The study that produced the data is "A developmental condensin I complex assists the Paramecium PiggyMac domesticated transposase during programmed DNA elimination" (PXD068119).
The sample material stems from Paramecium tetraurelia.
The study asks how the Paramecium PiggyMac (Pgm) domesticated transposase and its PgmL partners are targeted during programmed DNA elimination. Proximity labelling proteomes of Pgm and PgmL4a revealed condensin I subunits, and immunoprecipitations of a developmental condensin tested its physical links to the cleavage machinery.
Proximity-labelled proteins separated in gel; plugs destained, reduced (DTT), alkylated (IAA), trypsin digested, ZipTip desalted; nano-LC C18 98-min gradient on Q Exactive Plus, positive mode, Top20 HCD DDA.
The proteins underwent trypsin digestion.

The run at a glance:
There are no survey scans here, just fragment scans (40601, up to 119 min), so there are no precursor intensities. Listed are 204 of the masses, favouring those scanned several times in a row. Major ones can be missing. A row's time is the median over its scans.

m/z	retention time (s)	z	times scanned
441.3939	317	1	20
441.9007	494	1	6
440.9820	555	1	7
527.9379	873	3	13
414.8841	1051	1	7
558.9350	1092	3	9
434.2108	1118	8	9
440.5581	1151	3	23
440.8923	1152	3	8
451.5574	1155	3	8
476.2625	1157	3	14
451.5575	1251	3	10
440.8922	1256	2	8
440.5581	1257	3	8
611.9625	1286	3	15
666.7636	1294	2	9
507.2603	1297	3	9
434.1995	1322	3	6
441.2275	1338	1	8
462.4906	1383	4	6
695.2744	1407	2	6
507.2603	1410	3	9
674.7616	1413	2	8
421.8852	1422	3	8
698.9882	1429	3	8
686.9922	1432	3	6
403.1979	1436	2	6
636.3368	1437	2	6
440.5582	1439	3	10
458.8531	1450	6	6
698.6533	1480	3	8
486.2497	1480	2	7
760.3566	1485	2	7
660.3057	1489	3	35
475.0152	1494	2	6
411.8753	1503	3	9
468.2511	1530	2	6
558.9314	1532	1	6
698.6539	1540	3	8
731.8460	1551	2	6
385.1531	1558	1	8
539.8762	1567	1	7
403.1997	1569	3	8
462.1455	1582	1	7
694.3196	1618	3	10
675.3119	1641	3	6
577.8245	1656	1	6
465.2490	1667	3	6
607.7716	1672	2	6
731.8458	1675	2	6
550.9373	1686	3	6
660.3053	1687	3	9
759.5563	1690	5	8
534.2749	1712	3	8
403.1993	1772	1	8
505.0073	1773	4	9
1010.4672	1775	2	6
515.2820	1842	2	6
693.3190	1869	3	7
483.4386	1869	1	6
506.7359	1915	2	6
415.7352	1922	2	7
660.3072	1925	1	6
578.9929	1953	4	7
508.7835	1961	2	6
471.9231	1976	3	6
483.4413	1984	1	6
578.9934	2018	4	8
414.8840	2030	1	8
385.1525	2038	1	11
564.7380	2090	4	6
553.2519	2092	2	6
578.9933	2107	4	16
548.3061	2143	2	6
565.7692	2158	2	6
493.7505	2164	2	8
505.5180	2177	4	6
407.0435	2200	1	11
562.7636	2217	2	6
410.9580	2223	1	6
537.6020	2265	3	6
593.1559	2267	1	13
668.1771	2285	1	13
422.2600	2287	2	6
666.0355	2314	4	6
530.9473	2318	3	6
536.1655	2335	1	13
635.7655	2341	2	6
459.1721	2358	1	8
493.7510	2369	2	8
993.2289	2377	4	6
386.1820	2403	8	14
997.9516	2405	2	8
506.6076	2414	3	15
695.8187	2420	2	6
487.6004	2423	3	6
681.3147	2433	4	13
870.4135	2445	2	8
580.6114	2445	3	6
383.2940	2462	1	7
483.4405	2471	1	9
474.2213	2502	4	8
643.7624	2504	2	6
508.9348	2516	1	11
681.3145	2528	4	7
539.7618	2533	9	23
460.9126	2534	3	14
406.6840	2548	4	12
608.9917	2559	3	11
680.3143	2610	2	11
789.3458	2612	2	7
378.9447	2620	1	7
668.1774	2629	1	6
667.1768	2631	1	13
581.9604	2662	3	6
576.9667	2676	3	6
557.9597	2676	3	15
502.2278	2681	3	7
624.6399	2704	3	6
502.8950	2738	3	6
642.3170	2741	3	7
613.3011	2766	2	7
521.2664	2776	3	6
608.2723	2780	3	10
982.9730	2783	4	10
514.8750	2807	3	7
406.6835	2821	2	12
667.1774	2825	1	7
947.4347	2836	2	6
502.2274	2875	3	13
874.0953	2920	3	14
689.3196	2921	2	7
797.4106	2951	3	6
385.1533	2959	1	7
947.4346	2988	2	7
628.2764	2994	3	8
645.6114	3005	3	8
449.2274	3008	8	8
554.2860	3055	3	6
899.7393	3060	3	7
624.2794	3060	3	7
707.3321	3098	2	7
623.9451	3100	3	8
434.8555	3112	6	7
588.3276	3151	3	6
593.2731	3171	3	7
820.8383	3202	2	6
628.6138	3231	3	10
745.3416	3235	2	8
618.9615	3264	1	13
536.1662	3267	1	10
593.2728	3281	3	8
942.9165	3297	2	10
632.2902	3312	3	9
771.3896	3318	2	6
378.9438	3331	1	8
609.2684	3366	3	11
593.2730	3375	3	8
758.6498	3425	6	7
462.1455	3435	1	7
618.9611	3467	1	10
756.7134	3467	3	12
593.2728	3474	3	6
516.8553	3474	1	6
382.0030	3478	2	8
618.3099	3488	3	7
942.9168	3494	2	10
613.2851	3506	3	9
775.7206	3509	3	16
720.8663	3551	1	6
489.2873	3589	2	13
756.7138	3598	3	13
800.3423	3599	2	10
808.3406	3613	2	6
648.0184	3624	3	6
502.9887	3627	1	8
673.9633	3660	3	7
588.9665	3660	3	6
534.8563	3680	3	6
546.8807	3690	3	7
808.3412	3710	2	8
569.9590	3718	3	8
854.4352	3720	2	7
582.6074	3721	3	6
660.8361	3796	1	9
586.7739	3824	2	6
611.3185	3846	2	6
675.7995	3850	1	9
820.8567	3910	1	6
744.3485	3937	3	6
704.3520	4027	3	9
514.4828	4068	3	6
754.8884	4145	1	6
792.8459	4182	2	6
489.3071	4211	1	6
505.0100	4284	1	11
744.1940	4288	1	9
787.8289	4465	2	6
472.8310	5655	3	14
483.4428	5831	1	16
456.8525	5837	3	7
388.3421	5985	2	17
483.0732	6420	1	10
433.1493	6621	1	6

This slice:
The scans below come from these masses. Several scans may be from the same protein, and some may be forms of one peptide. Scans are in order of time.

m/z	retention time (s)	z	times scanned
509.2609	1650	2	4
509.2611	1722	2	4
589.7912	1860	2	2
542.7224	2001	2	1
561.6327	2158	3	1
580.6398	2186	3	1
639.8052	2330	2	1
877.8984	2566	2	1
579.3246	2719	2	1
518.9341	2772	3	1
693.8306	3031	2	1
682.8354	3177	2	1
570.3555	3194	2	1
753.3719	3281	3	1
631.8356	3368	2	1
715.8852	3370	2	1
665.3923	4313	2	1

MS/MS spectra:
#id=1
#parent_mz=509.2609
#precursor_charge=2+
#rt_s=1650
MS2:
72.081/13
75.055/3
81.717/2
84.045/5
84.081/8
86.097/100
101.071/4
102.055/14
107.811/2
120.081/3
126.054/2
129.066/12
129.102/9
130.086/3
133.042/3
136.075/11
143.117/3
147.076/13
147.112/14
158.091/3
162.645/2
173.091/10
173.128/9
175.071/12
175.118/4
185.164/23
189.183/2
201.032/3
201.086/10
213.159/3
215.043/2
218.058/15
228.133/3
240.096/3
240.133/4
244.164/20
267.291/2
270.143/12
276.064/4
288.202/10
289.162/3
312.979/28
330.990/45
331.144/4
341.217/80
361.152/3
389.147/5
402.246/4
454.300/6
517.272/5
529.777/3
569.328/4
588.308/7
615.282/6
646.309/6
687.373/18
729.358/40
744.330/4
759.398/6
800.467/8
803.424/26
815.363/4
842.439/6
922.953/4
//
Plausible peptides:
1. SSIC(cam)DIPPK as its M+1 isotope [fairly high]
2. GC(cam)IVGQDIR [very low]
More than one sequence is compatible with the scan.
Source protein: Tubulin beta chain (bPT2, P33188)
Fragment assignments (first sequence): y1 +K 147.11; y2 +P 244.16; y3 +P 341.22; y4 +I 454.30; y5 +D 569.33; y6 +C(cam) 729.36; y7 +I 842.44; b2 +SS 175.07; y1-H2O 129.10; y1-NH3 130.09; b3-H2O 270.14; a2 147.08; internal C(cam)D 276.06; internal SIC(cam) 361.15; internal IC(cam)D 389.15; imm. K-NH3 84.08; imm. L/I 86.10; imm. C(cam) 133.04

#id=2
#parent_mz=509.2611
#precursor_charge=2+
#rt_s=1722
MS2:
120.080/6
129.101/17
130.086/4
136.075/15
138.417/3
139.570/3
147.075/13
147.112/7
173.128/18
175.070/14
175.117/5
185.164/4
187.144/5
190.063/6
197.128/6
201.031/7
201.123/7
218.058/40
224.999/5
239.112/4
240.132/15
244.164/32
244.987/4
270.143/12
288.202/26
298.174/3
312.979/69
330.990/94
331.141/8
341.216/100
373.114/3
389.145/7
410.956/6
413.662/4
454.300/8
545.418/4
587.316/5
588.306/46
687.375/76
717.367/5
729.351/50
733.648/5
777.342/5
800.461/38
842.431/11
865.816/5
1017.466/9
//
Plausible peptides:
1. GC(cam)IVGQDIR [high]
Source protein: 40S ribosomal protein S6 (GSPATT00010503001, A0CU37)
Fragment assignments: y1 +R 175.12; y2 +I 288.20; y5 +GQD 588.31; y6 +V 687.38; y7 +I 800.46; b2 +GC(cam) 218.06; b3 +I 331.14; a2 190.06

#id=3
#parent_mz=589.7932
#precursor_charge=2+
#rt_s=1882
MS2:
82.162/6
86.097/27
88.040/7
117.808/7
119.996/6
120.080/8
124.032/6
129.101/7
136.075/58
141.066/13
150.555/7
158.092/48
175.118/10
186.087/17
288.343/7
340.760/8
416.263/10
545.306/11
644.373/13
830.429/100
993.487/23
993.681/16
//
Plausible peptides:
1. NAYGEVEIQR [high]
Source protein: Major vault protein (GSPATT00021177001, A0DWW7)
Fragment assignments: y1 +R 175.12; y3 +IQ 416.26; y4 +E 545.31; y5 +V 644.37; y7 +GE 830.43; y8 +Y 993.49; b2 +NA 186.09; a2 158.09; imm. L/I 86.10; imm. Y 136.08

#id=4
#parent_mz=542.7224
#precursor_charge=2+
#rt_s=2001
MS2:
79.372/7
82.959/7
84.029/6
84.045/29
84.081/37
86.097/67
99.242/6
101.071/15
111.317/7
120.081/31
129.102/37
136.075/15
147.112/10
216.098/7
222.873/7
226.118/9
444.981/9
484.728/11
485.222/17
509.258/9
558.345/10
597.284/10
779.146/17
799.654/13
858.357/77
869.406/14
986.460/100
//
Plausible peptides: unidentified

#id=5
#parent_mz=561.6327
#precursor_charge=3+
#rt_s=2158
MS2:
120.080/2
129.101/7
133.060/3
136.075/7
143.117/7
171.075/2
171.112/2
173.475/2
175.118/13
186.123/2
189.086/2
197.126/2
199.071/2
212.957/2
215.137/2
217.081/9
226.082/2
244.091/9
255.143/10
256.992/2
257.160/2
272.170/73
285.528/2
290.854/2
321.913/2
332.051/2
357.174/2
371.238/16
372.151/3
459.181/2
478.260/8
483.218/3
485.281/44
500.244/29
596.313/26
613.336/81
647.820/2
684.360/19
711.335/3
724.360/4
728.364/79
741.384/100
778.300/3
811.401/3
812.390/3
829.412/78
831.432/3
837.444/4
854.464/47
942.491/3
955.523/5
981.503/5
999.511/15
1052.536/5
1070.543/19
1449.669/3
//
Plausible peptides:
1. KGANEIAGLTDQNVPR [high]
Source protein: 40S ribosomal protein S6 (GSPATT00010503001, A0CU37)
Fragment assignments: y1 +R 175.12; y2 +P 272.17; y3 +V 371.24; y4 +N 485.28; y6 +DQ 728.36; y7 +T 829.41; y8 +L 942.49; y9 +G 999.51; b2 +KG 186.12; b3 +A 257.16; b5 +NE 500.24; b6 +I 613.34; b7 +A 684.36; b8 +G 741.38; b9 +L 854.46; b10 +T 955.52; b10^2+ 478.26; b11 +D 1070.54; y2-NH3 255.14; y5-NH3 596.31; y6-NH3 711.34; y7-H2O 811.40; y7-NH3 812.39; y9-H2O 981.50; b3-H2O^2+ 120.08; b5-NH3 483.22; b8-NH3 724.36; b9-NH3 837.44; b11-H2O 1052.54; b13-H2O^2+ 647.82; internal GL-CO 143.12; internal GL 171.11; internal TD-CO 189.09; internal VP 197.13; internal TD-H2O 199.07; internal LT 215.14; internal TD 217.08; internal NE-H2O 226.08; internal NE 244.09; internal NEI 357.17; internal GANE 372.15; internal TDQN 459.18

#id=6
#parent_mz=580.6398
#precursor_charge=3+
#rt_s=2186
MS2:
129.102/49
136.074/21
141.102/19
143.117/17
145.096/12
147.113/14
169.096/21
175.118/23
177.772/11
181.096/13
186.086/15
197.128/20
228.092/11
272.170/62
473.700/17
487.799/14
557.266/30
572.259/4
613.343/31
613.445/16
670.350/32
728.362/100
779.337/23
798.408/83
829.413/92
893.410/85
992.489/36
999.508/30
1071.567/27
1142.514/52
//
Against scan 5, this peptide measures about 57.02 Da heavier. The peaks in common include scan 5's y1, y2, y6 and y7. Shifted by that mass: that scan's b5 to 557.27, b6 to 670.35, b8 to 798.41.
Plausible peptides:
1. KGANE(cam)IAGLTDQNVPR [medium]
Source protein: 40S ribosomal protein S6 (GSPATT00010503001, A0CU37), if the peptide is right
Fragment assignments: y1 +R 175.12; y2 +P 272.17; y5 +QNV 613.34; y6 +D 728.36; y7 +T 829.41; b5 557.27; b6 +I 670.35; b8 +AG 798.41; b2-NH3 169.10; internal AN 186.09; internal VP 197.13

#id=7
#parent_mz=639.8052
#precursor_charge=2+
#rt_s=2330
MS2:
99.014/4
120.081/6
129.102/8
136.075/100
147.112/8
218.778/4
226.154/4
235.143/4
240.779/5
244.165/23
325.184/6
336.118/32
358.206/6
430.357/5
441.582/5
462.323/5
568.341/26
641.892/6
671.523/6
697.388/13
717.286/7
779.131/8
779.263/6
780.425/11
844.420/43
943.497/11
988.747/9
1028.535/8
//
Plausible peptides:
1. DGYVM(ox)EPLNPK [high]
Source protein: Adenylate kinase active site lid domain-containing protein (GSPATT00033472001, A0BYK2)
Fragment assignments: y1 +K 147.11; y2 +P 244.17; y3 +N 358.21; y5 +PL 568.34; y6 +E 697.39; y7 +M(ox) 844.42; y8 +V 943.50; b3 +DGY 336.12; y1-H2O 129.10; y2-H2O 226.15; y7-CH4SO 780.43; internal PLN 325.18; imm. Y 136.08

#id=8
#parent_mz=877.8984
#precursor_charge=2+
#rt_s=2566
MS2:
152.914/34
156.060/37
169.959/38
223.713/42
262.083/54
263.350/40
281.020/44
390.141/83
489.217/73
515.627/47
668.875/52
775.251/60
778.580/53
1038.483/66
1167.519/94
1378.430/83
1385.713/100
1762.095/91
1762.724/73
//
Plausible peptides:
1. (cam)-M(ox)GQVVEADNLGEEYK [low]
Source protein: 40S ribosomal protein S6 (GSPATT00010503001, A0CU37), if the peptide is right
Fragment assignments: y9 1038.48; y10 +E 1167.52; b2 +(cam)-M(ox)G 262.08; b3 +Q 390.14; b4 +V 489.22

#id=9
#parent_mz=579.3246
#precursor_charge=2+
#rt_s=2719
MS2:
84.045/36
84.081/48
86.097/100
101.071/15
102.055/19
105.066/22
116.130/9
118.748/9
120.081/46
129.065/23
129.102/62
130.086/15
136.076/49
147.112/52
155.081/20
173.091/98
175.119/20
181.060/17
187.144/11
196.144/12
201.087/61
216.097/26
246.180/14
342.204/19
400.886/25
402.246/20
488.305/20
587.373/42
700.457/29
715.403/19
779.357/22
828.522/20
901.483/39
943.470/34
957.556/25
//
Plausible peptides:
1. AEEQIVEIVK [high]
Source protein: Major vault protein (GSPATT00021177001, A0DWW7)
Fragment assignments: y1 +K 147.11; y2 +V 246.18; y4 +EI 488.31; y5 +V 587.37; y6 +I 700.46; y7 +Q 828.52; y8 +E 957.56; b2 +AE 201.09; y1-H2O 129.10; y1-NH3 130.09; a2 173.09; internal IVE 342.20; imm. E-H2O 84.05; imm. K-NH3 84.08; imm. L/I 86.10; imm. Q 101.07; imm. E 102.06

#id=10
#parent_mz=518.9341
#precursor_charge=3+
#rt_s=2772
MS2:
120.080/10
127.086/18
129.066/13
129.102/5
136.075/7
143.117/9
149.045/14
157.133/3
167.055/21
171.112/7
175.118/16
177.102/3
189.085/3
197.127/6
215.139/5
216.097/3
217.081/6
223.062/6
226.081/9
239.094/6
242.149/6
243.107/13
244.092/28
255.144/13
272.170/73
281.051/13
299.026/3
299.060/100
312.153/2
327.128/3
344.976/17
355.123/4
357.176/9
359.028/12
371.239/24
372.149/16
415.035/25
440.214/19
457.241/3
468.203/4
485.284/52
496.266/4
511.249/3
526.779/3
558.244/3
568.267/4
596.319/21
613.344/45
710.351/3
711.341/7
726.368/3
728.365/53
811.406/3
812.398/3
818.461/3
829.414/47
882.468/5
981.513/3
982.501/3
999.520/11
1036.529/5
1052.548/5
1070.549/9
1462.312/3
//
Against scan 5, the neutral mass is about 128.10 Da lighter. Recurring here: that scan's y1, y2, y3, y4, y6, y7 and y9. Shifted by that mass: scan 5's b3 to 129.07 (b2 here), b5 to 372.15 (b4 here), b9 to 726.37 (b8 here).
Plausible peptides:
1. GANEIAGLTDQNVPR [high]
Source protein: 40S ribosomal protein S6 (GSPATT00010503001, A0CU37)
Fragment assignments: y1 +R 175.12; y2 +P 272.17; y3 +V 371.24; y4 +N 485.28; y5 +Q 613.34; y6 +D 728.37; y7 +T 829.41; y9 +GL 999.52; y10 +A 1070.55; b2 +GA 129.07; b3 +N 243.11; b4 +E 372.15; b8 726.37; y2-NH3 255.14; y5-NH3 596.32; y6-H2O 710.35; y6-NH3 711.34; y7-H2O 811.41; y9-H2O 981.51; y9-NH3 982.50; y10-H2O 1052.55; y10-H2O^2+ 526.78; b3-NH3 226.08; b4-NH3 355.12; b5-NH3 468.20; internal GL-CO 143.12; internal GL 171.11; internal TD-CO 189.09; internal VP 197.13; internal LT 215.14; internal NE-CO 216.10; internal TD 217.08; internal IAG 242.15; internal NE 244.09; internal NEI 357.18

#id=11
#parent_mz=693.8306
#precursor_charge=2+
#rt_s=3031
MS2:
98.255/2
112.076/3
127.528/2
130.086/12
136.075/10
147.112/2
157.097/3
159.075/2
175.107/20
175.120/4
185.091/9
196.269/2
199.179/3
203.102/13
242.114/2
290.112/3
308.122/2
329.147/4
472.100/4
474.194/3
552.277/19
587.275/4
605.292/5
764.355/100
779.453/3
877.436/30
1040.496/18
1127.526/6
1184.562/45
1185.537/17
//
Plausible peptides:
1. TTGSYLPDTFER [high]
Source protein: Major vault protein (GSPATT00021177001, A0DWW7)
Fragment assignments: y1 +R 175.12; y4 +TFE 552.28; y6 +PD 764.36; y7 +L 877.44; y8 +Y 1040.50; y9 +S 1127.53; y10 +G 1184.56; b2 +TT 203.10; b2-H2O 185.09; b3-H2O 242.11; b4-H2O 329.15; b6-H2O 605.29; a2 175.11; internal TG 159.08; internal GSY-H2O 290.11; internal GSY 308.12; imm. Y 136.08

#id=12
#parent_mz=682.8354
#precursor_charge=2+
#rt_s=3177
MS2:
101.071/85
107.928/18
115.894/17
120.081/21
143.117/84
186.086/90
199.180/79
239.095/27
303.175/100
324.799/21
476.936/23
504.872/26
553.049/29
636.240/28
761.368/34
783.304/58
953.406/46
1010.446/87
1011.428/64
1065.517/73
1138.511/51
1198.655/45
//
Plausible peptides:
1. ILQGGLFDC(cam)EGR [fairly high]
Source protein: Chromosome undetermined scaffold_1, whole genome shotgun sequence (GSPATT00000512001, Q6BGI0)
Fragment assignments: y5 636.24; y6 +F 783.30; y8 +GL 953.41; y9 +G 1010.45; y10 +Q 1138.51; a2 199.18; imm. Q 101.07; imm. F 120.08

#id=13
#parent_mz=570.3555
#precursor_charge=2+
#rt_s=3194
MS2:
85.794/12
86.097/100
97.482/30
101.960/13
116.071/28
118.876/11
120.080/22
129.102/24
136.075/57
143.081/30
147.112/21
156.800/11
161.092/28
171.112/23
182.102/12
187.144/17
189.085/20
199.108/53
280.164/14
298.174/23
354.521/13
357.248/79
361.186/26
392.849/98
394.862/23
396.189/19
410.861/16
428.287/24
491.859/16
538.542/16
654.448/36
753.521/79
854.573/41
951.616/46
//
Plausible peptides:
1. STPTVILAPIK [high]
Source protein: H-type lectin domain-containing protein (GSPATT00016674001, A0DFP4)
Fragment assignments: y1 +K 147.11; y3 +PI 357.25; y4 +A 428.29; y6 +IL 654.45; y7 +V 753.52; y8 +T 854.57; y9 +P 951.62; b2 +ST 189.09; y1-H2O 129.10; a2 161.09; internal TP-CO 171.11; internal TP 199.11; internal PTV-H2O 280.16; internal PTV 298.17; imm. L/I 86.10

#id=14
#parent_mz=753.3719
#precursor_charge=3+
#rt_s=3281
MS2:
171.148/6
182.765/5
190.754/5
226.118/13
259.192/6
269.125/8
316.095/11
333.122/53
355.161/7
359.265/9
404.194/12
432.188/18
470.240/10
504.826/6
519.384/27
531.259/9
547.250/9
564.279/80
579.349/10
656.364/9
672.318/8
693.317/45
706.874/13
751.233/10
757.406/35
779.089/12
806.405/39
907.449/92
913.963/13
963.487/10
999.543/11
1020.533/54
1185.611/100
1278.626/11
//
Plausible peptides:
1. M(ox)GQVVEADNLGEEYKGYVLK [fairly high]
Source protein: 40S ribosomal protein S6 (GSPATT00010503001, A0CU37)
Fragment assignments: y3 +VLK 359.27; y5 +GY 579.35; y8 +EYK 999.54; y10 +GE 1185.61; y12^2+ +NL 706.87; y16^2+ 913.96; y17^2+ +V 963.49; b3 +M(ox)GQ 333.12; b4 +V 432.19; b5 +V 531.26; b3-CH4SO 269.13; b3-NH3 316.10; a4 404.19

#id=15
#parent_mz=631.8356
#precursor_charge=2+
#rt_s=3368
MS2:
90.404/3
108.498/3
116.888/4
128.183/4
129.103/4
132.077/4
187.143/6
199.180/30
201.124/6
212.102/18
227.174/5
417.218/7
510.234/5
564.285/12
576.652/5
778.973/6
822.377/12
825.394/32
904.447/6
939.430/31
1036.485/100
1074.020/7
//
Plausible peptides:
1. LIPNNFFNQR [high]
Source protein: Chromosome undetermined scaffold_1, whole genome shotgun sequence (GSPATT00000512001, Q6BGI0)
Fragment assignments: y3 +NQR 417.22; y4 +F 564.29; y6 +NF 825.39; y7 +N 939.43; y8 +P 1036.49; b2 +LI 227.17; y8-NH3^2+ 510.23; a2 199.18; internal PN 212.10

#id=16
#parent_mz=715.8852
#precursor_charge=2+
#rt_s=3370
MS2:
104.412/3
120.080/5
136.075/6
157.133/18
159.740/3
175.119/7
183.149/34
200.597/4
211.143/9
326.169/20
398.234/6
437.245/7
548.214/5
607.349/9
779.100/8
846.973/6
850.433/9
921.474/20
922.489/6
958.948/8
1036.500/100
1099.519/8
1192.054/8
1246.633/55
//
Plausible peptides:
1. AIPLDANEGIYVR [high]
Source protein: Major vault protein (GSPATT00021177001, A0DWW7)
Fragment assignments: y1 +R 175.12; y3 +YV 437.25; y5 +GI 607.35; y7 +NE 850.43; y8 +A 921.47; y9 +D 1036.50; y11 +PL 1246.63; a2 157.13; internal IP-CO 183.15; internal IP 211.14; internal PLD 326.17; imm. Y 136.08

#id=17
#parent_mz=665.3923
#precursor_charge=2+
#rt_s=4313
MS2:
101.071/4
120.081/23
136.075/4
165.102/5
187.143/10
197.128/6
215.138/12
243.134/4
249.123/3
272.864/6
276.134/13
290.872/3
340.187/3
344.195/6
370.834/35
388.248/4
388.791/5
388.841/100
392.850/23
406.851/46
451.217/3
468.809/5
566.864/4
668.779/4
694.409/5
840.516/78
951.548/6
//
Plausible peptides:
1. LTFQPELIQLK [medium]
Source protein: Chromosome undetermined scaffold_1, whole genome shotgun sequence (GSPATT00000512001, Q6BGI0), if the peptide is right
Fragment assignments: y3 +QLK 388.25; y7 840.52; b2 +LT 215.14; y8-NH3 951.55; b2-H2O 197.13; b3-H2O 344.20; a2 187.14; internal PEL 340.19; internal PELIQL 694.41; imm. Q 101.07; imm. F 120.08

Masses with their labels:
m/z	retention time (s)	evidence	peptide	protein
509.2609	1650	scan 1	SSIC(cam)DIPPK as its M+1 isotope	bPT2
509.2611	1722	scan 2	GC(cam)IVGQDIR	40S ribosomal protein S6 (A0CU37)
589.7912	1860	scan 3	NAYGEVEIQR	Major vault protein (A0DWW7)
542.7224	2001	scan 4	unknown	-
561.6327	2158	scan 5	KGANEIAGLTDQNVPR	40S ribosomal protein S6 (A0CU37)
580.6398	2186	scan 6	KGANE(cam)IAGLTDQNVPR (uncertain)	40S ribosomal protein S6 (A0CU37), if the peptide is right
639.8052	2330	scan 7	DGYVM(ox)EPLNPK	Adenylate kinase active site lid domain-containing protein (A0BYK2)
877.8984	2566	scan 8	(cam)-M(ox)GQVVEADNLGEEYK (only a guess)	40S ribosomal protein S6 (A0CU37), if the peptide is right
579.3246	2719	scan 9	AEEQIVEIVK	Major vault protein (A0DWW7)
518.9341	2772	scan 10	GANEIAGLTDQNVPR	40S ribosomal protein S6 (A0CU37)
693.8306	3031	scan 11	TTGSYLPDTFER	Major vault protein (A0DWW7)
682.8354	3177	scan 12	ILQGGLFDC(cam)EGR	Chromosome undetermined scaffold_1, whole genome shotgun sequence (Q6BGI0)
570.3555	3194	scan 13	STPTVILAPIK	H-type lectin domain-containing protein (A0DFP4)
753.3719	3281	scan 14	M(ox)GQVVEADNLGEEYKGYVLK	40S ribosomal protein S6 (A0CU37)
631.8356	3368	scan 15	LIPNNFFNQR	Chromosome undetermined scaffold_1, whole genome shotgun sequence (Q6BGI0)
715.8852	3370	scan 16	AIPLDANEGIYVR	Major vault protein (A0DWW7)
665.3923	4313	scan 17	LTFQPELIQLK (uncertain)	Chromosome undetermined scaffold_1, whole genome shotgun sequence (Q6BGI0), if the peptide is right

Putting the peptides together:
- Scans 2, 5, 10 and 14: 4 peptides of 40S ribosomal protein S6 (GSPATT00010503001, A0CU37). These scans cover residues 32-51, 99-107 and 116-131 of its 315 residues. Scans 6 and 8 may belong here too.
- Scans 3, 9, 11 and 16: 4 peptides of Major vault protein (GSPATT00021177001, A0DWW7). These scans cover residues 74-83, 155-164, 200-211 and 378-390 of its 848 residues.
- Scans 12 and 15: 2 peptides of Chromosome undetermined scaffold_1, whole genome shotgun sequence (GSPATT00000512001, Q6BGI0). These scans cover residues 572-583 and 826-835 of its 1124 residues. Scan 17 may belong here too.